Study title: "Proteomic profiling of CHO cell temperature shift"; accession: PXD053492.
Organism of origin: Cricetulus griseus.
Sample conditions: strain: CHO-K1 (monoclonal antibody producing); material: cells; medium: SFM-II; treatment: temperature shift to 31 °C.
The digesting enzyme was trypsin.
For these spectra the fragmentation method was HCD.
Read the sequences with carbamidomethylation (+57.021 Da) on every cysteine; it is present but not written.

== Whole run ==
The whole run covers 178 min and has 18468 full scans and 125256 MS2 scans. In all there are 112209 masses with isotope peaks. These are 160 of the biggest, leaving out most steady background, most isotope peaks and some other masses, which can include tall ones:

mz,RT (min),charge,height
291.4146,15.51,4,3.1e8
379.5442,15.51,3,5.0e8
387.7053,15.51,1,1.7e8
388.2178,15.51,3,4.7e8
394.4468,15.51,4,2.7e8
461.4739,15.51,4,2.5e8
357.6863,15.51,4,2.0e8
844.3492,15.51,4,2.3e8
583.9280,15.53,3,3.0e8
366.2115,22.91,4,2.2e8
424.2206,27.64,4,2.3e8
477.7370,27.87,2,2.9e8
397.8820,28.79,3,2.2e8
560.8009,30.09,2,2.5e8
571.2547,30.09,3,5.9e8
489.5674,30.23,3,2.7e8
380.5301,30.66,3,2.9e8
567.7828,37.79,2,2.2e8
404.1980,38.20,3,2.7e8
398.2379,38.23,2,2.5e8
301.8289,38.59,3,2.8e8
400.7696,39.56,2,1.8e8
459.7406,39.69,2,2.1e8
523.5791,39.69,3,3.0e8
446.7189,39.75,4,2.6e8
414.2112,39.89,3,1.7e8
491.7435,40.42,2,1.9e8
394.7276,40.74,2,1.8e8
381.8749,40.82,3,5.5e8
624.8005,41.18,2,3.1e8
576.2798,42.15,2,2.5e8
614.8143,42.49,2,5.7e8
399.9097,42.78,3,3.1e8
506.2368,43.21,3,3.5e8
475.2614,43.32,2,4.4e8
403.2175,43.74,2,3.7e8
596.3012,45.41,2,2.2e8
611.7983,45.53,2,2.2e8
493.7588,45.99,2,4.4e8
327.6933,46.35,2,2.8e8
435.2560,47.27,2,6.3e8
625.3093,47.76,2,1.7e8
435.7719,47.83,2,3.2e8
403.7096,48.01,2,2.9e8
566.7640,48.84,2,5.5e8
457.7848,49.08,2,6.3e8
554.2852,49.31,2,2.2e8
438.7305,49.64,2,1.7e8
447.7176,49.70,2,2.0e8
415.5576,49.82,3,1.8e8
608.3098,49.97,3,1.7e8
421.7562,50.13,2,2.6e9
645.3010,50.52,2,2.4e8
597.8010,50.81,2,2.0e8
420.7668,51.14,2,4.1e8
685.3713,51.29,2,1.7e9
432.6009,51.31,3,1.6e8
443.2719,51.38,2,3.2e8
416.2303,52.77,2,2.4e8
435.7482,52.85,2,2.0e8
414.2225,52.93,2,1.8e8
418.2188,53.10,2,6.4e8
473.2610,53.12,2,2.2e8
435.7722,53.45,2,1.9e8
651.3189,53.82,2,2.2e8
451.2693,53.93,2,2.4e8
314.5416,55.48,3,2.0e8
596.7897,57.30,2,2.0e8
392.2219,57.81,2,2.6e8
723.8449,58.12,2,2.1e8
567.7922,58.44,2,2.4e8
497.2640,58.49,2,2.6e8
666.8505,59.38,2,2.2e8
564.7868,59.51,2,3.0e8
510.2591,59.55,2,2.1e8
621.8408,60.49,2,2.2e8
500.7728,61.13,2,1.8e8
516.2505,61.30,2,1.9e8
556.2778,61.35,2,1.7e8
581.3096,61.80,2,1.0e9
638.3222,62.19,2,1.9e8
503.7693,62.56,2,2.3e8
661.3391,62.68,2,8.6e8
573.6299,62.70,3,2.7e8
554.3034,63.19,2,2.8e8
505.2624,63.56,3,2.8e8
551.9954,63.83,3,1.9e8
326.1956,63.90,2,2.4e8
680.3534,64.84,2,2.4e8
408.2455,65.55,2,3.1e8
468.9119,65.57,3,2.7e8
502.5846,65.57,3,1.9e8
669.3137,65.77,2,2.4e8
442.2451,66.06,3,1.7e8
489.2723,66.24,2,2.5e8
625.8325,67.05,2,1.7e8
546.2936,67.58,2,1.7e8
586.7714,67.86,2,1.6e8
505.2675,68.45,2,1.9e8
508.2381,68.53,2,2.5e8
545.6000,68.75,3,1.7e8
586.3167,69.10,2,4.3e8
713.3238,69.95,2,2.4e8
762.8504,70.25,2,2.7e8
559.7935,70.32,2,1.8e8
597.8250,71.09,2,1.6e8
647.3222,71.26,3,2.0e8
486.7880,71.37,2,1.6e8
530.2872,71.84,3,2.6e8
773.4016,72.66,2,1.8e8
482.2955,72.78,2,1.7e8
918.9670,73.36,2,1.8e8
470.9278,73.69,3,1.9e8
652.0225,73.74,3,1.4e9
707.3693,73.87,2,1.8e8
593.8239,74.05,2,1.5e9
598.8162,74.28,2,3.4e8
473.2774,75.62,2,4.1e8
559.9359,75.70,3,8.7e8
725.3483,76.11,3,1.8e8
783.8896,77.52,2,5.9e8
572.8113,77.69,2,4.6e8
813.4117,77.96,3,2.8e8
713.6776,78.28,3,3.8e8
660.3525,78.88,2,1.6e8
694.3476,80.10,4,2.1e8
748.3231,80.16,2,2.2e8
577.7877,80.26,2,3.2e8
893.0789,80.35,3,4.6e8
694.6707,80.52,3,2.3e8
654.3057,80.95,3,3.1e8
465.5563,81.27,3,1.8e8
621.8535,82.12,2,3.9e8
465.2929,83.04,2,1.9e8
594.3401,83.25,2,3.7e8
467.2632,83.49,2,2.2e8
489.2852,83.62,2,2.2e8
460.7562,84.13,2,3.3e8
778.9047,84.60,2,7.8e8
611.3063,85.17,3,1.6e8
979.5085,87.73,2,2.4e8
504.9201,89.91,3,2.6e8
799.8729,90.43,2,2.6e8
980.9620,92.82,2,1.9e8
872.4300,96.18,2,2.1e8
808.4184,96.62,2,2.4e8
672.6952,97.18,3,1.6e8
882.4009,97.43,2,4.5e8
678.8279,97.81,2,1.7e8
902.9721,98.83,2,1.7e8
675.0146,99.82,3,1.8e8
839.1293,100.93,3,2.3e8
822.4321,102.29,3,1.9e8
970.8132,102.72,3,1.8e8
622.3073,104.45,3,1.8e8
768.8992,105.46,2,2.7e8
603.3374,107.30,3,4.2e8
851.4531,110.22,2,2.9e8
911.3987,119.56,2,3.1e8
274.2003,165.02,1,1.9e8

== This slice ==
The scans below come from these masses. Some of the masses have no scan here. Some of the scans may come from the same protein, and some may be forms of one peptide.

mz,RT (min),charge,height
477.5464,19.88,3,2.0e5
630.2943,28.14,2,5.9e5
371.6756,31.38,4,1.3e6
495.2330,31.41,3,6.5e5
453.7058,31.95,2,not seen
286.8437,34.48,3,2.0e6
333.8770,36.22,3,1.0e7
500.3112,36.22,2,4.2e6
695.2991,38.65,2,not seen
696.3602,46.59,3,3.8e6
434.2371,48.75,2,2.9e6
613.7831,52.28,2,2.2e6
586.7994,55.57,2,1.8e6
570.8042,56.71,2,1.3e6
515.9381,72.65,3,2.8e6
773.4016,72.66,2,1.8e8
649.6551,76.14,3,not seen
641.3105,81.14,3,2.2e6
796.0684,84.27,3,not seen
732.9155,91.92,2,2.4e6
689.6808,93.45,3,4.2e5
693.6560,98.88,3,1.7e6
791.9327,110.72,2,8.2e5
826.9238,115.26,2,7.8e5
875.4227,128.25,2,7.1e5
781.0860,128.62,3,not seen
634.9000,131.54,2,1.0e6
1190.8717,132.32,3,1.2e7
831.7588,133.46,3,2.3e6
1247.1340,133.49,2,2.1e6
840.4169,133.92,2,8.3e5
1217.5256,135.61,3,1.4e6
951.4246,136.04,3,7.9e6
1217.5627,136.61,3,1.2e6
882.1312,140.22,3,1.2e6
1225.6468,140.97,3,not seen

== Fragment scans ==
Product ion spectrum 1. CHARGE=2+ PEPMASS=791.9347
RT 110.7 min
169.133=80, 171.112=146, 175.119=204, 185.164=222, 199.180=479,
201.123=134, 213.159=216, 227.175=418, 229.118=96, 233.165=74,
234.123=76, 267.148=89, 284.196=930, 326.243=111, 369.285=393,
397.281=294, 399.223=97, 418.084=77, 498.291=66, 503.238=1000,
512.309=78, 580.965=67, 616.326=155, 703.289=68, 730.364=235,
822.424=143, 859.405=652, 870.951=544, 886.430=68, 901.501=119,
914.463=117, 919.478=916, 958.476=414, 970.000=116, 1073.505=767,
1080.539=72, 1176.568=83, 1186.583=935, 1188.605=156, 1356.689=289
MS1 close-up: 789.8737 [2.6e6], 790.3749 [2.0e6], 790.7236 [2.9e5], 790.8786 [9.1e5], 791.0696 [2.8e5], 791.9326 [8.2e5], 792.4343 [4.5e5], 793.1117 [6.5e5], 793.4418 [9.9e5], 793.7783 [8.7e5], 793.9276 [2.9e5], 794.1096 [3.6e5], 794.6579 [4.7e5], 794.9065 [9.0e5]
Peak labels: 171.112: LG internal, 175.119: y1+, 199.180: a2+, 201.123: LD-CO internal, 227.175: b2+, 229.118: LD internal, 284.196: b3+, 369.285: a4+, 397.281: b4+, 399.223: GILD internal, 503.238: y4+, 616.326: y5+, 730.364: y6+, 859.405: y7+, 958.476: y8+, 1073.505: y9+, 1186.583: y10+, 1356.689: y12+
Peptide: LLGILDVENIPCAR (prob. 99%)
Source protein: Cytochrome c oxidase assembly protein COX20, mitochondrial (LOC113836095, A0A8C2N6Q5)

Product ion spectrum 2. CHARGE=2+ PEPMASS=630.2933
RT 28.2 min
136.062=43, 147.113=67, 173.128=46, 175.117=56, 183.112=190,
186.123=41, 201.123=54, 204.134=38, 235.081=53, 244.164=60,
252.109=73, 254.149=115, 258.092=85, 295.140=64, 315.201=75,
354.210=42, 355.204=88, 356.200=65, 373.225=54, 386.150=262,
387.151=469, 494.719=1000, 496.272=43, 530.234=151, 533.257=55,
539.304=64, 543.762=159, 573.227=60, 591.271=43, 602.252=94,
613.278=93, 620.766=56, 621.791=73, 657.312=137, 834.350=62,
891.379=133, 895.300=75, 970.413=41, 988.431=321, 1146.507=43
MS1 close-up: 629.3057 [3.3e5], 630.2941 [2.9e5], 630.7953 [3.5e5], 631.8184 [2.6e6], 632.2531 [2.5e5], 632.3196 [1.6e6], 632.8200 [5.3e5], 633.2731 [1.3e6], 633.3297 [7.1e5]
Peak labels: 147.113: y1+, 173.128: a2+, 183.112: b2-H2O+, 186.123: y2-H2O+, 201.123: b2+, 204.134: y2+, 244.164: a3+, 254.149: b3-H2O+, 494.719: y11++, 530.234: y12++, 591.271: y7+, 621.791: parent-NH3++, 834.350: y9+, 891.379: y10+, 970.413: y11-H2O+, 988.431: y11+, 1146.507: y13+
Peptide: ISAPGDQDSGGAGK (prob. 99%)
Source protein: Transmembrane protein with metallophosphoesterase domain (Tmppe, G3H2P2)

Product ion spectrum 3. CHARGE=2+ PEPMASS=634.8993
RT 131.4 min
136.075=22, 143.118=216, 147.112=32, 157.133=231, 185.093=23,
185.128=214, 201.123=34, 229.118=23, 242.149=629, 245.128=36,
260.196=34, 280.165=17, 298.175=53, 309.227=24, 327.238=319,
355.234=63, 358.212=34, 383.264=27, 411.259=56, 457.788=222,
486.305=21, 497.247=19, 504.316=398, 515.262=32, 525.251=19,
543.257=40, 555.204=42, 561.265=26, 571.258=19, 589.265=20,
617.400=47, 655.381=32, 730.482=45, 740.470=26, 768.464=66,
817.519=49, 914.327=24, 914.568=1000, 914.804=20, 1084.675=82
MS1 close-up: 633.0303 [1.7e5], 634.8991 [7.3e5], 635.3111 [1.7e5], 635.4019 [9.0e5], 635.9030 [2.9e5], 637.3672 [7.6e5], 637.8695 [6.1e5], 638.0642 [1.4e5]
Peak labels: 147.112: y1+, 157.133: a2+, 185.093: PS internal, 185.128: b2+, 201.123: SL internal, 242.149: b3+, 245.128: PF internal, 260.196: y2+, 280.165: IPS-H2O internal, 298.175: IPS internal, 327.238: a4+, 355.234: b4+, 358.212: LPF internal, 411.259: IPSL internal, 457.788: y8++, 486.305: y4-H2O+, 504.316: y4+, 617.400: y5+, 655.381: PSLLPF internal, 730.482: y6+, 817.519: y7+, 914.568: y8+, 1084.675: y10+
Peptide: ALGIPSLLPFLK (prob. 99%)
Source protein: Splicing factor 3B subunit 1 (Sf3b1, G3HL16)

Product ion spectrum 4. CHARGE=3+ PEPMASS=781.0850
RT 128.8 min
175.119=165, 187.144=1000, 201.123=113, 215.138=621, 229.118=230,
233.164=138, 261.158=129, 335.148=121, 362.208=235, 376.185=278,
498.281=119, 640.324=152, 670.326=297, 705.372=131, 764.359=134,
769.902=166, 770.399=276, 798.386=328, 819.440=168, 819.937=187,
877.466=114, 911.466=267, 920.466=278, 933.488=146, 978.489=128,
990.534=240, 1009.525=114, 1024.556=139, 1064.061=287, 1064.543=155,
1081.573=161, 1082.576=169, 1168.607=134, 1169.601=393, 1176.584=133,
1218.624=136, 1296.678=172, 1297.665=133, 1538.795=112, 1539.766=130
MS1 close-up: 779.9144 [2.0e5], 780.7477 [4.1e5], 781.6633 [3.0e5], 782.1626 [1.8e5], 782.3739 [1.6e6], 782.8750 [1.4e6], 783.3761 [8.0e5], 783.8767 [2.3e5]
Peak labels: 175.119: y1+, 187.144: a2+, 201.123: LD-CO internal, 215.138: b2+, 229.118: LD internal, 233.164: LF-CO internal, 261.158: LF internal, 362.208: b3+, 376.185: FLD internal, 498.281: y4+, 640.324: y12-NH3++, 670.326: y6+, 705.372: y13++, 769.902: y14++, 770.399: y14++ isotope, 798.386: y7+, 819.440: y15++, 819.937: y15++ isotope, 911.466: y8+, 933.488: y17++, 990.534: b18++, 1024.556: y9+, 1064.543: y10-NH3+, 1081.573: y10+, 1082.576: y10+ isotope, 1168.607: y11+, 1169.601: y11+ isotope, 1296.678: y12+, 1538.795: y14+
Peptide: TLFLDLVELQSGLIQGDHSVR selected as M+1 (prob. 75%); else none of these (prob. 25%)
Source protein: Peroxisomal acyl-coenzyme A oxidase 3 (Acox3, A0A9J7EZI5), if the peptide is right

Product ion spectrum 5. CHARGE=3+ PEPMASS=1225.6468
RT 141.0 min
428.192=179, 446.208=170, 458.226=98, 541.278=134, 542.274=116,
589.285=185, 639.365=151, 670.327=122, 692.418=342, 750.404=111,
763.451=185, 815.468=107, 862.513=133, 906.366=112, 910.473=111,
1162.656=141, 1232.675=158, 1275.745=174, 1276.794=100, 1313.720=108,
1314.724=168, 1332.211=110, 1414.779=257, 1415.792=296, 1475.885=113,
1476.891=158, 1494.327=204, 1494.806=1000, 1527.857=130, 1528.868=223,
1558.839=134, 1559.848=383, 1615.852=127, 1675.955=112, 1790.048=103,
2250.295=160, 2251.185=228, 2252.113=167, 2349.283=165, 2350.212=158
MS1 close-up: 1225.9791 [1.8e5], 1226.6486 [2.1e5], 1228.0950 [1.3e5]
Peak labels: 428.192: b4-H2O+, 446.208: b4+, 458.226: NTLE internal, 541.278: b5-H2O+, 542.274: b5-NH3+, 670.327: b6-H2O+, 692.418: y6+, 763.451: y7+, 862.513: y8+, 1162.656: y11+, 1275.745: y12+, 1475.885: y14+, 1476.891: y14+ isotope, 1494.327: y29++, 1528.868: y15-H2O+, 1558.839: y30++, 1675.955: y16+, 2349.283: y23+
Peptide: MVNTLEPDITVIVGDLSDSEASILQTAVAPLGHLR (prob. 90%)
Source protein: Transmembrane protein with metallophosphoesterase domain (Tmppe, G3H2P2)

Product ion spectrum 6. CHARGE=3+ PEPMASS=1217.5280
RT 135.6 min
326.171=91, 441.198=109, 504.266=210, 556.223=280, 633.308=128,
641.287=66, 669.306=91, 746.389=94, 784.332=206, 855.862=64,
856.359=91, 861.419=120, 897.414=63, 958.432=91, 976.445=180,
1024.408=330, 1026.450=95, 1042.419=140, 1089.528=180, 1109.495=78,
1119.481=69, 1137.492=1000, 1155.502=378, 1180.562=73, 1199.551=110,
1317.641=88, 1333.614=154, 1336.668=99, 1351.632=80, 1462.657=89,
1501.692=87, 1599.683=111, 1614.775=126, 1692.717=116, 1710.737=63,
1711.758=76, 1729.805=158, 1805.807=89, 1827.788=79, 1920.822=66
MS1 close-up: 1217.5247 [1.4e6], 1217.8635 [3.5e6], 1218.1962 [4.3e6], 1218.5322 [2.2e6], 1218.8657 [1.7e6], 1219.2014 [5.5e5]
Peak labels: 326.171: PVE internal, 441.198: PVED internal, 504.266: y4+, 556.223: PVEDD internal, 633.308: y5+, 669.306: PVEDDI internal, 746.389: y6+, 855.862: b15++, 856.359: b7+, 861.419: y7+, 958.432: y8-H2O+, 976.445: y8+, 1024.408: b9-H2O+, 1026.450: b18++, 1042.419: b9+, 1089.528: y9+, 1137.492: b10-H2O+, 1155.502: b10+, 1199.551: y21-H3PO4++, 1317.641: y11+, 1333.614: b12-H2O+, 1351.632: b12+, 1462.657: b13-H2O+, 1501.692: y13-H3PO4+, 1599.683: y13+, 1614.775: y14-H3PO4+, 1692.717: b15-H2O+, 1710.737: b15+, 1729.805: y15-H3PO4+, 1805.807: b16-H2O+, 1827.788: y15+, 1920.822: b17-H2O+
Peptide: EPWDGRDGELPVEDDIDLS(ph)DVELDDLEKDEL (prob. 95%)
Source protein: Protein disulfide-isomerase A6 (Pdia6, A0A8C2MCQ6)

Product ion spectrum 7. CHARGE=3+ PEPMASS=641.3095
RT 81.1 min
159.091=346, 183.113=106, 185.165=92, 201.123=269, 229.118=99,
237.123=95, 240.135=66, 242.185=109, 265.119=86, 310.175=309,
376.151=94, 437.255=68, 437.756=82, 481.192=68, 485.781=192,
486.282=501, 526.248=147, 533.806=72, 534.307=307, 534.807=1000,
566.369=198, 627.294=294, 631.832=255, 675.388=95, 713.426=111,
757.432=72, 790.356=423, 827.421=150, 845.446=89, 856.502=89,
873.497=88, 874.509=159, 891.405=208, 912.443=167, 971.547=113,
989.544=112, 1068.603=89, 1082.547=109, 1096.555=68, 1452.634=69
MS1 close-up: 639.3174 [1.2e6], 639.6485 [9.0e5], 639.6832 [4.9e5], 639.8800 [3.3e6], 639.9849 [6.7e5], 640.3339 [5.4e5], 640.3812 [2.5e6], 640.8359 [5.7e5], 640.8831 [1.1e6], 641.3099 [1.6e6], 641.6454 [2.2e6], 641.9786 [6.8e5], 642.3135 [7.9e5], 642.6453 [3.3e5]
Peak labels: 159.091: imm(W), 201.123: a2+, 229.118: b2+, 310.175: y2+, 376.151: PYD internal, 481.192: YTTD internal, 526.248: y4+, 627.294: y5+, 790.356: y6+, 827.421: b7-H2O+, 845.446: b7+, 891.405: y7+, 1452.634: y11+
Peptide: EVLKPYDWTYTTDYK (prob. 99%)
Source protein: TIP41-like protein (Tiprl, A0A3L7HK70)

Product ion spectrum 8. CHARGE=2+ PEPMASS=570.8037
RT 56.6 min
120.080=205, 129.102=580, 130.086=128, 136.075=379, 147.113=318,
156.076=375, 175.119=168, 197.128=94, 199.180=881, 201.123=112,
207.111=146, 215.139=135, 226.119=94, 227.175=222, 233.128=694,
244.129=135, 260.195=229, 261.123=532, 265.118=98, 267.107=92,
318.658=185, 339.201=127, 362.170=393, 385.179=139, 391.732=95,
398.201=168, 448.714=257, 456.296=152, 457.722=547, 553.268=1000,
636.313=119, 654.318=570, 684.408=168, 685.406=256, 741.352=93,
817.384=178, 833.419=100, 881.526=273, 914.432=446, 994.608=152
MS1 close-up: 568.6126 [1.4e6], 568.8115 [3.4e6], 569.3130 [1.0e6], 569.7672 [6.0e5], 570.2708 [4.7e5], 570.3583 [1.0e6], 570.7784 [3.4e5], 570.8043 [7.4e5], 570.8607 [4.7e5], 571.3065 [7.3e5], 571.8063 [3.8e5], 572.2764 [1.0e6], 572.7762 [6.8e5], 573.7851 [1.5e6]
Peak labels: 136.075: imm(Y), 156.076: y1+, 199.180: a2+, 227.175: b2+, 233.128: PY-CO internal, 261.123: PY internal, 265.118: YT internal, 267.107: y2-NH3+, 318.658: y6-H2O++, 362.170: PYT internal, 385.179: y3+, 398.201: PATQ internal, 448.714: y8-H2O++, 457.722: y8++, 553.268: y5+, 636.313: y6-H2O+, 654.318: y6+, 817.384: y7+, 914.432: y8+
Peptide: IIPYTPATQH (prob. 99%)
Source protein: Heme oxygenase (Hmox1, G3IAI6)

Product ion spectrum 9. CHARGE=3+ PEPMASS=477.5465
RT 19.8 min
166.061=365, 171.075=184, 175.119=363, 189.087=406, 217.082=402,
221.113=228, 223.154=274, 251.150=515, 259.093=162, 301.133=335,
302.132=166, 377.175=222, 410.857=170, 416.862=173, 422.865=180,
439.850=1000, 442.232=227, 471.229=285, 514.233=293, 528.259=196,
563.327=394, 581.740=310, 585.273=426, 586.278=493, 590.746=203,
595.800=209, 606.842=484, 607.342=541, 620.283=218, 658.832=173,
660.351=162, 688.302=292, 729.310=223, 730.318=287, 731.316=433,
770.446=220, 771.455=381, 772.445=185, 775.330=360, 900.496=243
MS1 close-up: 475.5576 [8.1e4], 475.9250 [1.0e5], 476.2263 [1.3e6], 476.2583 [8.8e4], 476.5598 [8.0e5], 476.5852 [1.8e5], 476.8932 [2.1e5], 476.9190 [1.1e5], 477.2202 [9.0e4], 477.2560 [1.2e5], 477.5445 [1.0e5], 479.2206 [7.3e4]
Peak labels: 175.119: y1+, 223.154: a2+, 251.150: b2+, 301.133: y5++, 377.175: y3+, 439.850: y11+++, 514.233: y4+, 581.740: y10-H2O++, 590.746: y10++, 688.302: y6+, 775.330: y7+
Peptide: LHEEFSSSHSDR (prob. 99%)
Source protein: Corepressor interacting with RBPJ, 1 (A0A8C2MBI7)

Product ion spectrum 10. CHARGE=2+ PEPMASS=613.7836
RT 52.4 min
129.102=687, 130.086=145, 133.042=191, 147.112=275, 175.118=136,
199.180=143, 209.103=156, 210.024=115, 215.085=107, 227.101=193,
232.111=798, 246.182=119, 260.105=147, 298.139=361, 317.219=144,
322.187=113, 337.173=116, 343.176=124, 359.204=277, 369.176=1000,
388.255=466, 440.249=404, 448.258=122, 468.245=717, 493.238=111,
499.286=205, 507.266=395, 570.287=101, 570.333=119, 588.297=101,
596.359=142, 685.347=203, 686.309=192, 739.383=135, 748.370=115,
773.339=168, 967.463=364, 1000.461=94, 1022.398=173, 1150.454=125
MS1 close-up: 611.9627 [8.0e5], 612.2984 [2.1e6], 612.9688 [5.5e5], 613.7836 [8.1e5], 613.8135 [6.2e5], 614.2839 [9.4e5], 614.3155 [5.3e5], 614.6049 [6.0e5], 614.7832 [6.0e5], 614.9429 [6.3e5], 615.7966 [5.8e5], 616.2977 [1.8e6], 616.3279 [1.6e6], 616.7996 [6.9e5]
Peak labels: 129.102: y1-H2O+, 130.086: y1-NH3+, 133.042: a1+, 147.112: y1+, 232.111: a2+, 260.105: b2+, 448.258: y4+, 739.383: y6+, 967.463: y8+
Peptide: CVNNYQGMLK (prob. 90%)
Source protein: TIP41-like protein (Tiprl, A0A3L7HK70)

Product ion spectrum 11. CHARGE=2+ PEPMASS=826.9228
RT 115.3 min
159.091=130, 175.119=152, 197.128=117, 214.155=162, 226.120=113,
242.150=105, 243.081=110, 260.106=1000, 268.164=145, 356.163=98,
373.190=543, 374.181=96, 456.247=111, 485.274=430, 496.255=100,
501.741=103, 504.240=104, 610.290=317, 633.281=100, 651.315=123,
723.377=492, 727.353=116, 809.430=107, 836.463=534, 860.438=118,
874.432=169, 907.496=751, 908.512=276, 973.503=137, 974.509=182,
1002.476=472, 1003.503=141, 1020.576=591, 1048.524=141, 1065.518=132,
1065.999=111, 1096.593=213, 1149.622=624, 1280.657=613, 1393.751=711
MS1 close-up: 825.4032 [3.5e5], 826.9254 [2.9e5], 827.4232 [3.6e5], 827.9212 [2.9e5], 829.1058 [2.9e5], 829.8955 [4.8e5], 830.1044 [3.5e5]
Peak labels: 175.119: y1+, 214.155: QL-CO internal, 242.150: QL internal, 243.081: b2-NH3+, 260.106: b2+, 356.163: b3-NH3+, 373.190: b3+, 496.255: y4+, 610.290: y5+, 633.281: b5+, 723.377: y6+, 836.463: y7+, 907.496: y8+, 1020.576: y9+, 1149.622: y10+, 1280.657: y11+, 1393.751: y12+
Peptide: MQLMELAILNGTYR (prob. 99%)
Source protein: KH domain-containing RNA-binding protein QKI (LOC118238127, A0A8C2LXQ9)

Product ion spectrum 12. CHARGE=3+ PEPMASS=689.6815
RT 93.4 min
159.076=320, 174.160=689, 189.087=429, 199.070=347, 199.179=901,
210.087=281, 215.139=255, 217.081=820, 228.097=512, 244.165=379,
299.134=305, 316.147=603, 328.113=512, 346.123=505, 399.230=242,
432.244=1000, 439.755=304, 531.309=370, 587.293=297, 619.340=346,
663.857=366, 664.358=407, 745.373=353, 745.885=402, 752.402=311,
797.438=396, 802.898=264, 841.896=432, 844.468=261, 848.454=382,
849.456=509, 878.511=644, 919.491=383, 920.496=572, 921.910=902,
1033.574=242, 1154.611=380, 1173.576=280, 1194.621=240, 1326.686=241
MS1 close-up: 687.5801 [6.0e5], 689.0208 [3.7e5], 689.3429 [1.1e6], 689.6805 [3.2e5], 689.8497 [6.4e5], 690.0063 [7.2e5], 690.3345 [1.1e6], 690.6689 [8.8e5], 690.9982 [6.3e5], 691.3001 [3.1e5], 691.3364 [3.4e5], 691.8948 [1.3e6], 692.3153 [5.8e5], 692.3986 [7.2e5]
Peak labels: 189.087: a2+, 199.070: b2-H2O+, 217.081: b2+, 244.165: y2+, 316.147: b3+, 399.230: y7++, 797.438: y7+, 1194.621: y12+
Peptide: SEVLPTDMPAASAPDVIEPK (prob. 90%)
Source protein: Glucosidase 2 subunit beta (I79_005851, G3H697)
Apparently also in the isolation window: ASSAFDYTAFEPHIVPSTK (3+), giving 159.076: b2+, 432.244: y4+, 531.309: y5+, 878.511: y8+, 1154.611: y10+

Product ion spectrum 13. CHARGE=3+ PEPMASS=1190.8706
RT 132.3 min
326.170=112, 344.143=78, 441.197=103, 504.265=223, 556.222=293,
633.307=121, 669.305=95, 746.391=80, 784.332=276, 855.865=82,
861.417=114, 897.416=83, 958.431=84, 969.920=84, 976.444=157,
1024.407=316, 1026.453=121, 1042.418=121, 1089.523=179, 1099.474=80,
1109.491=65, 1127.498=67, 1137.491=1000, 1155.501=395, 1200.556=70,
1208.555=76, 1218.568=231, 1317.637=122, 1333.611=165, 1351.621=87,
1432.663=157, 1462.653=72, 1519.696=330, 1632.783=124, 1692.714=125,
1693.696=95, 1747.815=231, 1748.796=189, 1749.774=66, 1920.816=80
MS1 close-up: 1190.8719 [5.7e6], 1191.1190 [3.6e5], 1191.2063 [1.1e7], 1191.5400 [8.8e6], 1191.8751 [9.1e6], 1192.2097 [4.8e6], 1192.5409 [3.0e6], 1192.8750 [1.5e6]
Against scan 6, the neutral mass is about 79.97 Da lighter. Recurring here: scan 6's b18++, y4+, y5+, y6+, y7+, y8+, y9+ and y11+. Moved by the same mass: that scan's y13+ to 1519.696, y15+ to 1747.815.
Peak labels: 326.170: PVE internal, 344.143: VED internal, 441.197: PVED internal, 504.265: y4+, 556.222: PVEDD internal, 633.307: y5+, 669.305: PVEDDI internal, 746.391: y6+, 855.865: b15++, 861.417: y7+, 958.431: y8-H2O+, 969.920: b17++, 976.444: y8+, 1024.407: b9-H2O+, 1026.453: b18++, 1042.418: b9+, 1089.523: y9+, 1127.498: b20++, 1137.491: b10-H2O+, 1155.501: b10+, 1200.556: y10-H2O+, 1208.555: y21++, 1218.568: y10+, 1317.637: y11+, 1333.611: b12-H2O+, 1351.621: b12+, 1432.663: y12+, 1462.653: b13-H2O+, 1519.696: y13+, 1632.783: y14+, 1692.714: b15-H2O+, 1693.696: b15-NH3+, 1747.815: y15+, 1920.816: b17-H2O+
Peptide: EPWDGRDGELPVEDDIDLSDVELDDLEKDEL (prob. 99%)
Source protein: Protein disulfide-isomerase A6 (Pdia6, A0A8C2MCQ6)

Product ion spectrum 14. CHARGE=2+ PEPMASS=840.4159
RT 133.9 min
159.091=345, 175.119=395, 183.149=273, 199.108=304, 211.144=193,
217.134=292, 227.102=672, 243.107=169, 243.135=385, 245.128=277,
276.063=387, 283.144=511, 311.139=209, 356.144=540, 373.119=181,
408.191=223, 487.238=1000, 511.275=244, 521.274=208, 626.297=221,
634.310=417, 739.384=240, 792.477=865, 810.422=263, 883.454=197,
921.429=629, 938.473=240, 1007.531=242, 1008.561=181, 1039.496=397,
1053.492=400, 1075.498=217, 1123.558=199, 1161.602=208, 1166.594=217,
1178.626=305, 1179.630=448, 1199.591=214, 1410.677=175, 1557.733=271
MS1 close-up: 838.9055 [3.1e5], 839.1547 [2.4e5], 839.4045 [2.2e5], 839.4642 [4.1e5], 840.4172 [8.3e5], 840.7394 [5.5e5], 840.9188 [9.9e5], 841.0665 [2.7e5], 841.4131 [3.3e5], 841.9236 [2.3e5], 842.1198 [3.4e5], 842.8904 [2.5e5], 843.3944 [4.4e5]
Peak labels: 243.107: b2+, 243.135: y2-H2O+, 487.238: y4+, 634.310: y5+, 883.454: b8+
Peptide: QNPVYAPLYFPEEL (prob. 55%); else none of these (prob. 45%)
Source protein: Heme oxygenase (Hmox1, G3IAI6), if the peptide is right

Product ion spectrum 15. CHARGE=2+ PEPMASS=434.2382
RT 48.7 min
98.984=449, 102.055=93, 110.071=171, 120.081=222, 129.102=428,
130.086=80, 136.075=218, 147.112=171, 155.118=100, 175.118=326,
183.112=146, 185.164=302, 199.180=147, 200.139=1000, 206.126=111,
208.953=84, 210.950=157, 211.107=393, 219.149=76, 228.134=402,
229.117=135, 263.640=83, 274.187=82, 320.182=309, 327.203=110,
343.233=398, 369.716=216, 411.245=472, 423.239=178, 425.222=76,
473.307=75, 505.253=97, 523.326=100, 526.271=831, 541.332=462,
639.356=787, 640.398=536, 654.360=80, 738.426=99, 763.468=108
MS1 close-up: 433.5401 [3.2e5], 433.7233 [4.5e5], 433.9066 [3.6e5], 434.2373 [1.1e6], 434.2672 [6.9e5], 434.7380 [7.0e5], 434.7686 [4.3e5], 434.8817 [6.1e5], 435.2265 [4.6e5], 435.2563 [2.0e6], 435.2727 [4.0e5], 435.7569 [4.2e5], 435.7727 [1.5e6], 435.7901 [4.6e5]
Peak labels: 102.055: a1+, 110.071: imm(H), 175.118: y1+, 211.107: b2-H2O+, 229.117: b2+, 263.640: y4++, 274.187: y2+, 320.182: y5++, 369.716: y6++, 411.245: y3+, 526.271: y4+, 639.356: y5+, 738.426: y6+
Peptide: (ac)-SVIDHVR (prob. 99%)
Source protein: Anaphase-promoting complex subunit 7 (Anapc7, G3H237)
Apparently also in the isolation window: NIVPTPVK (2+), giving 147.112: y1+, 228.134: b2+, 327.203: b3+, 343.233: y3+, 541.332: y5+, 640.398: y6+

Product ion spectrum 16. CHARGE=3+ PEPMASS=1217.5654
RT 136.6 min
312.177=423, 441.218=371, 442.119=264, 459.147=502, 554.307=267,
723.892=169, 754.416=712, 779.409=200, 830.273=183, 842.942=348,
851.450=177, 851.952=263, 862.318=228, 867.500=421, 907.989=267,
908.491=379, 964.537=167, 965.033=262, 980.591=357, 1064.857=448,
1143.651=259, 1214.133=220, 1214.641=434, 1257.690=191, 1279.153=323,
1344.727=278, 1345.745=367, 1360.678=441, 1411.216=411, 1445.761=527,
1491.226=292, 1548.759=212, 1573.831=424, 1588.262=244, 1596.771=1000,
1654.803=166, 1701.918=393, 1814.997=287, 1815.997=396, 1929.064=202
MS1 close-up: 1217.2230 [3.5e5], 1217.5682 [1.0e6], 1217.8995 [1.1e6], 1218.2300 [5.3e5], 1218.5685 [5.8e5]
Peak labels: 312.177: y2+, 441.218: y3+, 442.119: b4-NH3+, 459.147: b4+, 554.307: y4+, 754.416: y6+, 830.273: b7+, 842.942: y14-NH3++, 851.450: y14++, 851.952: y14++ isotope, 867.500: y7+, 907.989: y15++, 908.491: y15++ isotope, 964.537: y16++, 965.033: y16++ isotope, 980.591: y8+, 1143.651: y9+, 1214.641: y21++, 1257.690: y10+, 1279.153: y22++, 1344.727: y11+, 1360.678: y23++, 1411.216: y24++, 1445.761: y12+, 1491.226: y25++, 1573.831: y13+, 1588.262: y27-NH3++, 1596.771: y27++, 1701.918: y14+, 1814.997: y15+, 1815.997: y15+ isotope
Peptide: NDNDPNCTYEGDN(deam)NVLLQQTSNYLLSLLEHR (prob. 45%); else NDNDPNCTYEGDNN(deam)VLLQQTSNYLLSLLEHR (prob. 35%); else none of these (prob. 20%)
Source protein: Peroxisomal acyl-coenzyme A oxidase 3 (Acox3, A0A9J7EZI5)

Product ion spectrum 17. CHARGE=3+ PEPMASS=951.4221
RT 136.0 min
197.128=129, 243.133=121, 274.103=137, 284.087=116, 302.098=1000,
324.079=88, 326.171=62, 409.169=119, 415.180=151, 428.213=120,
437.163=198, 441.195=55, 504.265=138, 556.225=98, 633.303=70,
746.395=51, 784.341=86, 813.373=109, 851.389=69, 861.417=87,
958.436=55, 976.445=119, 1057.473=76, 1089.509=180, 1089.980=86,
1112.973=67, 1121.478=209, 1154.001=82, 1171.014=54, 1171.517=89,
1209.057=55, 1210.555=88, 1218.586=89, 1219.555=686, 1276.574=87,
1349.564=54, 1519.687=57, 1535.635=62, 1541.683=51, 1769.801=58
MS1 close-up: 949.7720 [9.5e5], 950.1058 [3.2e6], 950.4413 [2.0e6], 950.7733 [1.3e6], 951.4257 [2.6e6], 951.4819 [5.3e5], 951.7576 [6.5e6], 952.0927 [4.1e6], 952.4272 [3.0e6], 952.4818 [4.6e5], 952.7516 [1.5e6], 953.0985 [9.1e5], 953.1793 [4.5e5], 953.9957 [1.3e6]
Relative to scan 13, this peptide measures about 718.35 Da lighter. Recurring here: scan 13's y4+, y5+, y6+, y7+, y8+, y10+ and y13+.
Peak labels: 197.128: PV internal, 243.133: y2-H2O+, 274.103: a3+, 284.087: b3-H2O+, 302.098: b3+, 326.171: PVE internal, 415.180: b4+, 441.195: PVED internal, 504.265: y4+, 556.225: PVEDD internal, 633.303: y5+, 746.395: y6+, 861.417: y7+, 958.436: y8-H2O+, 976.445: y8+, 1112.973: y19-NH3++, 1121.478: y19++, 1171.014: y20++, 1171.517: y20++ isotope, 1210.555: y21-H2O++, 1218.586: y10+, 1219.555: y21++, 1519.687: y13+, 1535.635: b14+, 1769.801: y15+
Peptide: DGELPVEDDIDLSDVELDDLEKDEL plus a sodium ion in place of a proton (+21.982 Da), site not determined (prob. 90%)
Source protein: Protein disulfide-isomerase A6 (Pdia6, A0A8C2MCQ6)

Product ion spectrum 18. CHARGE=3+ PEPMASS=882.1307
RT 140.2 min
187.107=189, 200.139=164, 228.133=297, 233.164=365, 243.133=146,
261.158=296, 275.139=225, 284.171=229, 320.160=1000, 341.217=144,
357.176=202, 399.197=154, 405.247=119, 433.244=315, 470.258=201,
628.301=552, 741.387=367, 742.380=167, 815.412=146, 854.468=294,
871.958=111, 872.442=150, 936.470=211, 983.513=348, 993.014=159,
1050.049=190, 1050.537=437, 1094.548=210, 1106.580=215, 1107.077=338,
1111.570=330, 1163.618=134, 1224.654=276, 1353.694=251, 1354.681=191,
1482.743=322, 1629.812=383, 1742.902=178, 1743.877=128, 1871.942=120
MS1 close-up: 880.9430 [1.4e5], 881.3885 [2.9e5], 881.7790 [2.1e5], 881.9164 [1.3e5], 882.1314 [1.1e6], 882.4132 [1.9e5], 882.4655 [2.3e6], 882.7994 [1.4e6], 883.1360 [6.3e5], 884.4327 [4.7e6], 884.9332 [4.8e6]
Peak labels: 200.139: LN-CO internal, 228.133: LN internal, 233.164: FL-CO internal, 243.133: IE internal, 261.158: FL internal, 284.171: y2+, 320.160: b3+, 341.217: LLN internal, 357.176: NIE internal, 399.197: y3+, 405.247: a4+, 433.244: b4+, 470.258: LNIE internal, 628.301: y5+, 741.387: y6+, 815.412: y13++, 854.468: y7+, 871.958: y14++, 936.470: y15++, 983.513: y8+, 993.014: y16++, 1094.548: y9-NH3+, 1106.580: y18++, 1107.077: y18++ isotope, 1111.570: y9+, 1224.654: y10+, 1353.694: y11+, 1482.743: y12+, 1629.812: y13+, 1742.902: y14+, 1871.942: y15+
Peptide: TAFLLNIELFEELQELLTQDHK (prob. 99%)
Source protein: Heme oxygenase (Hmox1, G3IAI6)

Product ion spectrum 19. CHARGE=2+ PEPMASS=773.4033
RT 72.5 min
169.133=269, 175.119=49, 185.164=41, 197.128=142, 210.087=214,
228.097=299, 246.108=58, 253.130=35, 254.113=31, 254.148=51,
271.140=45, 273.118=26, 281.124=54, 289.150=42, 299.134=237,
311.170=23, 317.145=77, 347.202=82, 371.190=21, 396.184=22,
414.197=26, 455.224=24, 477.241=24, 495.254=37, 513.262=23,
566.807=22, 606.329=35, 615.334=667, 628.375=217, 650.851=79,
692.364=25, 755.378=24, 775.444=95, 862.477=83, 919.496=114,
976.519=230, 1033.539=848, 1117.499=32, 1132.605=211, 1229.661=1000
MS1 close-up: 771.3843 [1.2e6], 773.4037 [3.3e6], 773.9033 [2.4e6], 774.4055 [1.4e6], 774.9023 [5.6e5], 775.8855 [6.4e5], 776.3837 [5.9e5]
Peak labels: 169.133: PV-CO internal, 175.119: y1+, 197.128: PV internal, 228.097: b3-H2O+, 246.108: b3+, 254.148: PVG internal, 271.140: VGGG internal, 289.150: a4+, 299.134: b4-H2O+, 311.170: PVGG internal, 317.145: b4+, 347.202: y3+, 396.184: b5-H2O+, 414.197: b5+, 455.224: PVGGGS internal, 495.254: b6-H2O+, 513.262: b6+, 566.807: y12++, 606.329: y13-H2O++, 615.334: y13++, 628.375: y6+, 650.851: y14++, 692.364: y15-H2O++, 775.444: y7+, 862.477: y8+, 919.496: y9+, 976.519: y10+, 1033.539: y11+, 1132.605: y12+, 1229.661: y13+
Peptide: GSTAPVGGGSFPAITAR (prob. 99%)
Source protein: Protein disulfide-isomerase A6 (Pdia6, A0A8C2MCQ6)

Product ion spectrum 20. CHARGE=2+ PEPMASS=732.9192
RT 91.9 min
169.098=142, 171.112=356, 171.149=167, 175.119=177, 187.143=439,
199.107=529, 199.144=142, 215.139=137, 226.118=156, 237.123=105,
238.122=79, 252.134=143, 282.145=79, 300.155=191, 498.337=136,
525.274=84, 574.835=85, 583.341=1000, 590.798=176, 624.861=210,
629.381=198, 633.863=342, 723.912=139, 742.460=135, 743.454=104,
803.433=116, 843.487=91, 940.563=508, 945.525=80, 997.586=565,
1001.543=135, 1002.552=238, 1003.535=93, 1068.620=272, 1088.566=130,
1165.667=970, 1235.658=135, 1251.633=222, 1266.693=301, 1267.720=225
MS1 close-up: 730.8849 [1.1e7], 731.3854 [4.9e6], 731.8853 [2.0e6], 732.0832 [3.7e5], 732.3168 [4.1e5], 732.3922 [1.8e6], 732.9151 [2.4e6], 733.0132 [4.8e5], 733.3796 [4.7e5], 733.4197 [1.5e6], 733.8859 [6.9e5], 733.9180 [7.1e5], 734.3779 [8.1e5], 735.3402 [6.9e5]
Peak labels: 169.098: PA internal, 171.112: a2+, 175.119: y1+, 187.143: TI-CO internal, 199.107: b2+, 215.139: TI internal, 226.118: PAG internal, 282.145: b3-H2O+, 300.155: b3+, 498.337: y4+, 583.341: y11++, 624.861: y12-H2O++, 629.381: y5+, 633.863: y12++, 723.912: parent-H2O++, 742.460: y6+, 940.563: y8+, 997.586: y9+, 1068.620: y10+, 1165.667: y11+
Peptide: TPTPAGPTIMPLIR (prob. 90%)
Source protein: KH domain-containing RNA-binding protein QKI (LOC118238127, A0A8C2LXQ9)

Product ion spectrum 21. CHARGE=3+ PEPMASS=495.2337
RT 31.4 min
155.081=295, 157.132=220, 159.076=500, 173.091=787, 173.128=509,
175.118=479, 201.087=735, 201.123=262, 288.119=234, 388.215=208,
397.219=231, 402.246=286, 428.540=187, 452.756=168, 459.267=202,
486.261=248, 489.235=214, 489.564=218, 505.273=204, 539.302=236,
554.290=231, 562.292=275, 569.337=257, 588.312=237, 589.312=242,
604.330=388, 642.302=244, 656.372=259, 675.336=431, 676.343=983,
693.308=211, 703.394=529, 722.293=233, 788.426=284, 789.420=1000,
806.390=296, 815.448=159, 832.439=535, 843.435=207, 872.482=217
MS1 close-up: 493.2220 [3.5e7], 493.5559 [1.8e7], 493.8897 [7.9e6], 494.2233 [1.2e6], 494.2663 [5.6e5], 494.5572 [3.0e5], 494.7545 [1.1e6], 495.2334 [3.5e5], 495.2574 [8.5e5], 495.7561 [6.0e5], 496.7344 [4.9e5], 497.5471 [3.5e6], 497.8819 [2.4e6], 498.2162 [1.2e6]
Peak labels: 173.091: a2+, 175.118: y1+, 201.087: b2+, 402.246: y3+, 428.540: y11+++, 489.235: parent-H2O+++, 489.564: parent-NH3+++, 505.273: y8++, 539.302: y4+, 562.292: y10++, 642.302: y11++, 815.448: y6+, 872.482: y7+
Peptide: EACGGHGYLHINR (prob. 99%)
Source protein: Peroxisomal acyl-coenzyme A oxidase 3 (Acox3, A0A9J7EZI5)
Apparently also in the isolation window: AELSEGQVR (2+), giving 459.267: y4+, 588.312: y5+, 675.336: y6+, 788.426: y7+

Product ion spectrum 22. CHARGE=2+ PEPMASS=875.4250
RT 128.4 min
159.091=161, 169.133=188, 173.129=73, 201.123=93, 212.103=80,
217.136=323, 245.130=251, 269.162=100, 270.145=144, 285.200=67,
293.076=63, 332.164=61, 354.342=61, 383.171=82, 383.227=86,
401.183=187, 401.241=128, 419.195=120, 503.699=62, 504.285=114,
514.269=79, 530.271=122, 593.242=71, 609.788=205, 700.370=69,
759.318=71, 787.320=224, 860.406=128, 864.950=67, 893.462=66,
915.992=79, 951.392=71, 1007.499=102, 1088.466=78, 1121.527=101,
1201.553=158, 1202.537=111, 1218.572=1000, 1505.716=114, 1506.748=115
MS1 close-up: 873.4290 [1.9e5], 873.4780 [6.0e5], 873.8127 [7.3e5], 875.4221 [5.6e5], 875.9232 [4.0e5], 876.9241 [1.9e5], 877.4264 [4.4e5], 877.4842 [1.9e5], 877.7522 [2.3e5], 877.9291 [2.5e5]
Peak labels: 173.129: SL-CO internal, 201.123: SL internal, 212.103: PN internal, 217.136: a2+, 245.130: b2+, 269.162: y2+, 332.164: b3+, 401.183: b4-H2O+, 419.195: b4+, 514.269: b5-H2O+, 530.271: y4+, 609.788: y10++, 700.370: y6+, 860.406: y7+, 1121.527: y9+, 1201.553: y10-NH3+, 1218.572: y10+, 1505.716: y13+
Peptide: LMSSLPNFCGIFNHL (prob. 99%)
Source protein: KH domain-containing RNA-binding protein QKI (LOC118238127, A0A8C2LXQ9)

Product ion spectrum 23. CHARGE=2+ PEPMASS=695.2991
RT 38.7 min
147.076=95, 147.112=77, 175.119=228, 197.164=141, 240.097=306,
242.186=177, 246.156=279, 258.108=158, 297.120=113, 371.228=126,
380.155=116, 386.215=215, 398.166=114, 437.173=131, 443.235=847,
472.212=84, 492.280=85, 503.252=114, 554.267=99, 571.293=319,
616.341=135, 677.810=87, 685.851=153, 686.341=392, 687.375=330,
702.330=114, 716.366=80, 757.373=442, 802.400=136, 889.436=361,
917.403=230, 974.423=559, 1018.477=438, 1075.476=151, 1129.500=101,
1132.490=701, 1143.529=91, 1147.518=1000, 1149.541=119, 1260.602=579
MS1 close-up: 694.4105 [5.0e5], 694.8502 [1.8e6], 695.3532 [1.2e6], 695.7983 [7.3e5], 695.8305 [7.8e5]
Peak labels: 175.119: y1+, 240.097: b2-H2O+, 258.108: b2+, 297.120: b3-H2O+, 386.215: y3+, 398.166: b4-H2O+, 443.235: y4+, 554.267: y5-NH3+, 571.293: y5+, 757.373: y6+, 917.403: y7+, 974.423: y8+, 1075.476: y9+, 1132.490: y10+
Peptide: EQGTGCWQGPNR (prob. 99%)
Source protein: Glucosidase 2 subunit beta (I79_005851, G3H697)

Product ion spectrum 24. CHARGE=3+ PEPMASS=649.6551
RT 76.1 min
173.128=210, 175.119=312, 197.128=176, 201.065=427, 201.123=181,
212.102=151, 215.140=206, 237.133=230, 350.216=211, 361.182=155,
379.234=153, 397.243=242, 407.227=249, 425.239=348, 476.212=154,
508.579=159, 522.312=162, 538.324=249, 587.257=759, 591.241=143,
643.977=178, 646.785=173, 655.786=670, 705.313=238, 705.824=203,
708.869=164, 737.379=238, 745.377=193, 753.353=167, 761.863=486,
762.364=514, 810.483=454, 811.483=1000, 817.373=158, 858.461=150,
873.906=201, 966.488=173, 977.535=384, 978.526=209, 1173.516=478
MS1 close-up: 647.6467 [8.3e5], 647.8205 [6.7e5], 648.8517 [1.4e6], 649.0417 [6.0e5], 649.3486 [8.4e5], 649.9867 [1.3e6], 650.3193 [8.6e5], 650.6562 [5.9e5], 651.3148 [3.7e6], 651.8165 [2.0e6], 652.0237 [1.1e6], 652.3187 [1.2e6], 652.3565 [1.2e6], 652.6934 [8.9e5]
Peak labels: 173.128: LS-CO internal, 175.119: y1+, 197.128: a2+, 201.123: LS internal, 237.133: VH internal, 350.216: LVH internal, 361.182: y3+, 397.243: a4+, 407.227: b4-H2O+, 425.239: b4+, 476.212: y4+, 538.324: b5+, 587.257: y10++, 591.241: y5+, 643.977: parent-NH3+++, 646.785: y11-H2O++, 655.786: y11++, 705.313: y12++, 753.353: y13-NH3++, 761.863: y13++, 762.364: y13++ isotope, 1173.516: y10+
Peptide: (pyro)-QLSILVHPDKNQDDADR (prob. 99%)
Source protein: DnaJ homolog subfamily C member 8 (Dnajc8, G3H1Z4)

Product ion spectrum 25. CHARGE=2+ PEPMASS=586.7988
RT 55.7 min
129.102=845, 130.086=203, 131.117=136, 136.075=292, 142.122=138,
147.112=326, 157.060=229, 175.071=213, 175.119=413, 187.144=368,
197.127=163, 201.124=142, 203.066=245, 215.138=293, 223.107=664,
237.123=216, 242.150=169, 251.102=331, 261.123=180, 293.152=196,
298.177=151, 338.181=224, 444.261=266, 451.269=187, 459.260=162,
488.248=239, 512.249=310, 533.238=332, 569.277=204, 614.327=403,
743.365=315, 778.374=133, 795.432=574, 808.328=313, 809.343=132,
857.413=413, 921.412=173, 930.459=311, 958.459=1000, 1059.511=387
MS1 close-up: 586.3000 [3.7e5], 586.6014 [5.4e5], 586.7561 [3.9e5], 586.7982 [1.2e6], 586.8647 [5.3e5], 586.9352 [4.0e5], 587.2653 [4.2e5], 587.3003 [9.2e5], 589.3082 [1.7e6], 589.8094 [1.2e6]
Peak labels: 136.075: imm(Y), 175.119: y1+, 187.144: a2+, 197.127: b2-H2O+, 215.138: b2+, 298.177: b3-H2O+, 338.181: y2+, 451.269: y3+, 614.327: y4+, 743.365: y5+, 857.413: y6+, 958.459: y7+, 1059.511: y8+
Peptide: LTTNEYIYR (prob. 99%)
Source protein: Glucosidase 2 subunit beta (I79_005851, G3H697)

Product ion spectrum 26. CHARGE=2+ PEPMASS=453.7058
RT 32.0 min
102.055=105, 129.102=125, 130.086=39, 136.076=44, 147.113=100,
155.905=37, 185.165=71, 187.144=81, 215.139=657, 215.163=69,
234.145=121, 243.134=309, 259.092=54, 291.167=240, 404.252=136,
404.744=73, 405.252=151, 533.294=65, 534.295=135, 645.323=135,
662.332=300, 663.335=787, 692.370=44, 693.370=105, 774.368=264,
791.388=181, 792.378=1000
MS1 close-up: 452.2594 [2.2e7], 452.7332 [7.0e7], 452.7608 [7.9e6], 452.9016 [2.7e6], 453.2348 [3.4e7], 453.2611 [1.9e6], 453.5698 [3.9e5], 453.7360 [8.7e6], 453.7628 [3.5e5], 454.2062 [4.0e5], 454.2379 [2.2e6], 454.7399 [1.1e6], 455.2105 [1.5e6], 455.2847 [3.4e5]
Peak labels: 102.055: imm(E), 129.102: y1-H2O+, 130.086: y1-NH3+, 147.113: y1+, 404.252: y3+, 533.294: y4+, 662.332: y5+, 791.388: y6+
Peptide: DEEEKEK (prob. 95%)
Source protein: Dynamin-2 (Dnm2, A0A8C2M8V3)

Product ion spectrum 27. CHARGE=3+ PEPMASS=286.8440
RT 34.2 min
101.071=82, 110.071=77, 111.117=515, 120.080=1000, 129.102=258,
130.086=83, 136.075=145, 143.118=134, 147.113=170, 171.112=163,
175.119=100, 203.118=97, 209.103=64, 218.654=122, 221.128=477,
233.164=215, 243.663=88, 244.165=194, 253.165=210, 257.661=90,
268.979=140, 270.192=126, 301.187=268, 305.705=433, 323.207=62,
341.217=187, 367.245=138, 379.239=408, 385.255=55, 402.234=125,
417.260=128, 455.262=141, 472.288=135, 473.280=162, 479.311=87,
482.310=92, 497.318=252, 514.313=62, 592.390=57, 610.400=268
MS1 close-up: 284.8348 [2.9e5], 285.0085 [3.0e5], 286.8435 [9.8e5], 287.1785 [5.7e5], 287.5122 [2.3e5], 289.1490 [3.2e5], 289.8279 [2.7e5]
Peak labels: 120.080: imm(F), 129.102: y1-H2O+, 130.086: y1-NH3+, 147.113: y1+, 171.112: y3++, 221.128: a2+, 244.165: y2+, 270.192: LR internal, 305.705: y5++, 323.207: y3-H2O+, 341.217: y3+, 367.245: LRP internal, 379.239: y6++, 417.260: FLR internal, 479.311: y4-H2O+, 497.318: y4+, 514.313: FLRP internal, 610.400: y5+
Peptide: TFLRPPK (prob. 99%)
Source protein: DnaJ homolog subfamily C member 8 (Dnajc8, G3H1Z4)

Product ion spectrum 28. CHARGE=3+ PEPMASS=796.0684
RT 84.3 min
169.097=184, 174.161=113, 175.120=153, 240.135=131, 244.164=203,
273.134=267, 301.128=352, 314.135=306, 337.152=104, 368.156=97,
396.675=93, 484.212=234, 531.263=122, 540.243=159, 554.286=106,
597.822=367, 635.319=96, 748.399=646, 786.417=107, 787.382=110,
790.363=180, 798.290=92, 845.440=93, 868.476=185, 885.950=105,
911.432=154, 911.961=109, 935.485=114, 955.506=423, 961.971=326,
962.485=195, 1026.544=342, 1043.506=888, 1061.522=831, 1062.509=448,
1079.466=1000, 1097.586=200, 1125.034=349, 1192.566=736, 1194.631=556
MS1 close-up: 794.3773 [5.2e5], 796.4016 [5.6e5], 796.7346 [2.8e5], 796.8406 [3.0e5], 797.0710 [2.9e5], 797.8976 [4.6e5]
Against scan 12, this peptide measures about 319.16 Da heavier. The peaks in common include that scan's y2+ and y12+. Shifted by that mass: that scan's b3+ to 635.319 (b5+ here).
Peak labels: 169.097: PA internal, 240.135: PAA internal, 244.164: y2+, 314.135: PTD internal, 531.263: b9++, 597.822: y12++, 635.319: b5+, 748.399: b6+, 845.440: b7+, 868.476: y8+, 955.506: y9+, 1026.544: y10+, 1043.506: b9-H2O+, 1061.522: b9+, 1097.586: y11+, 1192.566: b10+, 1194.631: y12+
Peptide: YRSEVLPTDMPAASAPDVIEPK (prob. 90%)
Source protein: Glucosidase 2 subunit beta (I79_005851, G3H697)

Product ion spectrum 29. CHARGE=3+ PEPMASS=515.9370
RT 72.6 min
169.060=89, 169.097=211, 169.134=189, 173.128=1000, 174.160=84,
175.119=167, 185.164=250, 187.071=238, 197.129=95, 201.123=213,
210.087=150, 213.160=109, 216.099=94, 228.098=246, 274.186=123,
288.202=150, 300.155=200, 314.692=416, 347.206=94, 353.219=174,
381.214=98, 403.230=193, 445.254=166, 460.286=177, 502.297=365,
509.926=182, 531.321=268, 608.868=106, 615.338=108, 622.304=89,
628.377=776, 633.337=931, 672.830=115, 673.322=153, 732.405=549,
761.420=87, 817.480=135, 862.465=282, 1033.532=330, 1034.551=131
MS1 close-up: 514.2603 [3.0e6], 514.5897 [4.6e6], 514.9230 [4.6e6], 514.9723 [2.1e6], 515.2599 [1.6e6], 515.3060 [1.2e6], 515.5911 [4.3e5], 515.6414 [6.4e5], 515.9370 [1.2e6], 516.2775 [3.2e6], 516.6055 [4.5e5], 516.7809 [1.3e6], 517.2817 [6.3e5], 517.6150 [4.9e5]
The same neutral mass as scan 19, at another charge and at about the same time. Recurring here: scan 19's y1+, y3+, y6+, y8+, y11+ and y13++.
Peak labels: 175.119: y1+, 228.098: b3-H2O+, 314.692: y6++, 347.206: y3+, 460.286: y4+, 509.926: parent-H2O+++, 531.321: y5+, 615.338: y13++, 628.377: y6+, 862.465: y8+, 1033.532: y11+
Peptide: GSTAPVGGGSFPAITAR (prob. 99%)
Source protein: Protein disulfide-isomerase A6 (Pdia6, A0A8C2MCQ6)

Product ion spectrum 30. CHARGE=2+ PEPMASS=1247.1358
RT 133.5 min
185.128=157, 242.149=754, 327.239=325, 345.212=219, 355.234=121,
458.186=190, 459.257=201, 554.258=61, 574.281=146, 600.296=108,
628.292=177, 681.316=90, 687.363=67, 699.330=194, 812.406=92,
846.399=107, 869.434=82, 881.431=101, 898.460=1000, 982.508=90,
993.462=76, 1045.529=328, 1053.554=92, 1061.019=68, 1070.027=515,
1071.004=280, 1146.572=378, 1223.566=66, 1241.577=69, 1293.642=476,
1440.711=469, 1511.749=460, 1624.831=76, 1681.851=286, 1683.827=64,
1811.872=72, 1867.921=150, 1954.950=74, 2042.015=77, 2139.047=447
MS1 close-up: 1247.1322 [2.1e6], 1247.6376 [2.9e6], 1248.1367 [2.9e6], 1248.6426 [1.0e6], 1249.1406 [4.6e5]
Peak labels: 185.128: b2+, 242.149: b3+, 327.239: a4+, 345.212: y3+, 355.234: b4+, 458.186: PSSGE internal, 459.257: y4+, 554.258: PNIDN internal, 574.281: y5+, 687.363: y6+, 812.406: b9+, 869.434: b10+, 881.431: y8-NH3+, 898.460: y8+, 1045.529: y9+, 1053.554: b12+, 1061.019: y20-H2O++, 1070.027: y20++, 1146.572: y10+, 1293.642: y11+, 1440.711: y12+, 1511.749: y13+, 1624.831: y14+, 1681.851: y15+, 1867.921: y17+, 1954.950: y18+, 2139.047: y20+
Peptide: ALGLPSSGEGLAFFTFPNIDNPTK (prob. 99%)
Source protein: Heme oxygenase (Hmox1, G3IAI6)

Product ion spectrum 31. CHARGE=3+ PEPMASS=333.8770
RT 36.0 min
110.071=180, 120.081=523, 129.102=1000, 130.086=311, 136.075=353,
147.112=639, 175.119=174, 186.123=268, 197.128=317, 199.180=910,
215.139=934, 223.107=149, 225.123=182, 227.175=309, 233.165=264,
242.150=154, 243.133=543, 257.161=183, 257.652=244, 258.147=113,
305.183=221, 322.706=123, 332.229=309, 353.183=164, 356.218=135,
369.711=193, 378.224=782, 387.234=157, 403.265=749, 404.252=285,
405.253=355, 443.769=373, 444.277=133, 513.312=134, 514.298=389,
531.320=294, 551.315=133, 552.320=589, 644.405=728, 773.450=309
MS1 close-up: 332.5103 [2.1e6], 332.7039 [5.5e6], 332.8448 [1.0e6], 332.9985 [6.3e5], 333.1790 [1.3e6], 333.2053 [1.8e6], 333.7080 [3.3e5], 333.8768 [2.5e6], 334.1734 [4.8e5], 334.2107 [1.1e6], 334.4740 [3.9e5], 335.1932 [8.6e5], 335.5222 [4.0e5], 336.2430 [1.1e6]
Peak labels: 129.102: y1-H2O+, 130.086: y1-NH3+, 147.112: y1+, 186.123: GK internal, 199.180: a2+, 215.139: LE-CO internal, 225.123: LE-H2O internal, 227.175: b2+, 242.150: LQ internal, 243.133: LE internal, 257.161: AGK internal, 257.652: y5-NH3++, 322.706: y6++, 332.229: y3+, 356.218: b3+, 378.224: y7-H2O++, 387.234: y7++, 403.265: y4+, 443.769: y8++, 514.298: y5-NH3+, 531.320: y5+, 644.405: y6+, 773.450: y7+
Peptide: LLELQAGKK (prob. 99%)
Source protein: Glucosidase 2 subunit beta (I79_005851, G3H697)

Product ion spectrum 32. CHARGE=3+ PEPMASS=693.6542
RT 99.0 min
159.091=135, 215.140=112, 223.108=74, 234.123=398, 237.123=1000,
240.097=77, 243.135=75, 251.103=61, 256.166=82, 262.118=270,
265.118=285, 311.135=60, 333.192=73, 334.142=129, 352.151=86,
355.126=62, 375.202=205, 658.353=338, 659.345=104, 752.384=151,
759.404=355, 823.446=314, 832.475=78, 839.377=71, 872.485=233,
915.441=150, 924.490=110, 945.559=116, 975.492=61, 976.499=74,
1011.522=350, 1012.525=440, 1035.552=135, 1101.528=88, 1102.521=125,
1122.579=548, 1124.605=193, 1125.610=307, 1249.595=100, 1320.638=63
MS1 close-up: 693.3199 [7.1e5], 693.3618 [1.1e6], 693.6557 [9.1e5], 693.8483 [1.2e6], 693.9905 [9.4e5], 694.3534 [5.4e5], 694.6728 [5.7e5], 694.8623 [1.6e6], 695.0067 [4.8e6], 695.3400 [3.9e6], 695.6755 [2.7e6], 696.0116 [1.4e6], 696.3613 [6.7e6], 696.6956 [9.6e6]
Peak labels: 159.091: imm(W), 256.166: b3+, 752.384: y6+, 915.441: y7+, 1101.528: y8+
Peptide: AALEQDMAFWYGPHWQK selected as M+1 (prob. 70%); else none of these (prob. 30%)
Source protein: Heme oxygenase (Hmox1, G3IAI6), if the peptide is right

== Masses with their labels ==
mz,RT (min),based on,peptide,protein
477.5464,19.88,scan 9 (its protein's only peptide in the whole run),LHEEFSSSHSDR,"Corepressor interacting with RBPJ, 1 (A0A8C2MBI7) (rests on one peptide)"
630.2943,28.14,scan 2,ISAPGDQDSGGAGK,Tmppe
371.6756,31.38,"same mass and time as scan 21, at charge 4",EACGGHGYLHINR,Acox3
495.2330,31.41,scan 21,EACGGHGYLHINR,Acox3
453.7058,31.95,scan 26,DEEEKEK,Dnm2
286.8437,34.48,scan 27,TFLRPPK,Dnajc8
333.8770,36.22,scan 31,LLELQAGKK,Glucosidase 2 subunit beta (G3H697)
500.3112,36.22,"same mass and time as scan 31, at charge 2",LLELQAGKK,Glucosidase 2 subunit beta (G3H697)
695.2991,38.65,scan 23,EQGTGCWQGPNR,Glucosidase 2 subunit beta (G3H697)
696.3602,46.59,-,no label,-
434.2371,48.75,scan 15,(ac)-SVIDHVR,Anapc7
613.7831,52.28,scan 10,CVNNYQGMLK,Tiprl
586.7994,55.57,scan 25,LTTNEYIYR,Glucosidase 2 subunit beta (G3H697)
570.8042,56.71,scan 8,IIPYTPATQH,Hmox1
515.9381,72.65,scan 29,GSTAPVGGGSFPAITAR,Pdia6
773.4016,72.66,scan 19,GSTAPVGGGSFPAITAR,Pdia6
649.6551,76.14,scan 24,(pyro)-QLSILVHPDKNQDDADR,Dnajc8
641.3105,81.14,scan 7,EVLKPYDWTYTTDYK,Tiprl
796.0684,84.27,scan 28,YRSEVLPTDMPAASAPDVIEPK,Glucosidase 2 subunit beta (G3H697)
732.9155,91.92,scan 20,TPTPAGPTIMPLIR,KH domain-containing RNA-binding protein QKI (A0A8C2LXQ9)
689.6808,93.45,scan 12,SEVLPTDMPAASAPDVIEPK,Glucosidase 2 subunit beta (G3H697)
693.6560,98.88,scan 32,AALEQDMAFWYGPHWQK selected as M+1 (uncertain),"Hmox1, if the peptide is right"
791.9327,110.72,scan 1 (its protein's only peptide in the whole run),LLGILDVENIPCAR,"Cytochrome c oxidase assembly protein COX20, mitochondrial (A0A8C2N6Q5) (rests on one peptide)"
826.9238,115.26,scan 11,MQLMELAILNGTYR,KH domain-containing RNA-binding protein QKI (A0A8C2LXQ9)
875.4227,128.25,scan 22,LMSSLPNFCGIFNHL,KH domain-containing RNA-binding protein QKI (A0A8C2LXQ9)
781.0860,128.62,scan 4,TLFLDLVELQSGLIQGDHSVR selected as M+1 (uncertain),"Acox3, if the peptide is right"
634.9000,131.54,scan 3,ALGIPSLLPFLK,Sf3b1
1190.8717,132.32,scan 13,EPWDGRDGELPVEDDIDLSDVELDDLEKDEL,Pdia6
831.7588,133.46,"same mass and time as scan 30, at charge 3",ALGLPSSGEGLAFFTFPNIDNPTK,Hmox1
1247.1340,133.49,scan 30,ALGLPSSGEGLAFFTFPNIDNPTK,Hmox1
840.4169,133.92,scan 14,QNPVYAPLYFPEEL (uncertain),"Hmox1, if the peptide is right"
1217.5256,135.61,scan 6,EPWDGRDGELPVEDDIDLS(ph)DVELDDLEKDEL,Pdia6
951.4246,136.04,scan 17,"DGELPVEDDIDLSDVELDDLEKDEL plus a sodium ion in place of a proton (+21.982 Da), site not determined",Pdia6
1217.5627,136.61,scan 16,NDNDPNCTYEGDN(deam)NVLLQQTSNYLLSLLEHR (site uncertain),Acox3
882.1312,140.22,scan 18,TAFLLNIELFEELQELLTQDHK,Hmox1
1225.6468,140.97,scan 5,MVNTLEPDITVIVGDLSDSEASILQTAVAPLGHLR,Tmppe

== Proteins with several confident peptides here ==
- Scans 2 and 5: 2 peptides of Transmembrane protein with metallophosphoesterase domain (Tmppe, G3H2P2). These scans cover residues 232-266 and 307-320 of its 447 residues.
- Scans 6, 13, 17, 19 and 29: 3 peptides of Protein disulfide-isomerase A6 (Pdia6, A0A8C2MCQ6). These scans cover residues 398-445 of its 445 residues.
- Scans 7 and 10: 2 peptides of TIP41-like protein (Tiprl, A0A3L7HK70). These scans cover residues 75-84 and 103-117 of its 271 residues.
- Scans 8, 18 and 30: 3 peptides of Heme oxygenase (Hmox1, G3IAI6). These scans cover residues 105-114, 155-178 and 206-227 of its 290 residues. Scans 14 and 32 may belong here too.
- Scans 11, 20 and 22: 3 peptides of KH domain-containing RNA-binding protein QKI (LOC118238127, A0A8C2LXQ9). These scans cover residues 27-41, 192-205 and 243-256 of its 341 residues.
- Scans 12, 23, 25, 28 and 31: 5 peptides of Glucosidase 2 subunit beta (I79_005851, G3H697). These scans cover residues 159-167, 280-301, 446-454 and 494-505 of its 556 residues.
- Scans 16 and 21: 2 peptides of Peroxisomal acyl-coenzyme A oxidase 3 (Acox3, A0A9J7EZI5). These scans cover residues 526-538 and 544-574 of its 802 residues. Scan 4 may belong here too.
- Scans 24 and 27: 2 peptides of DnaJ homolog subfamily C member 8 (Dnajc8, G3H1Z4). These scans cover residues 79-95 and 240-246 of its 253 residues.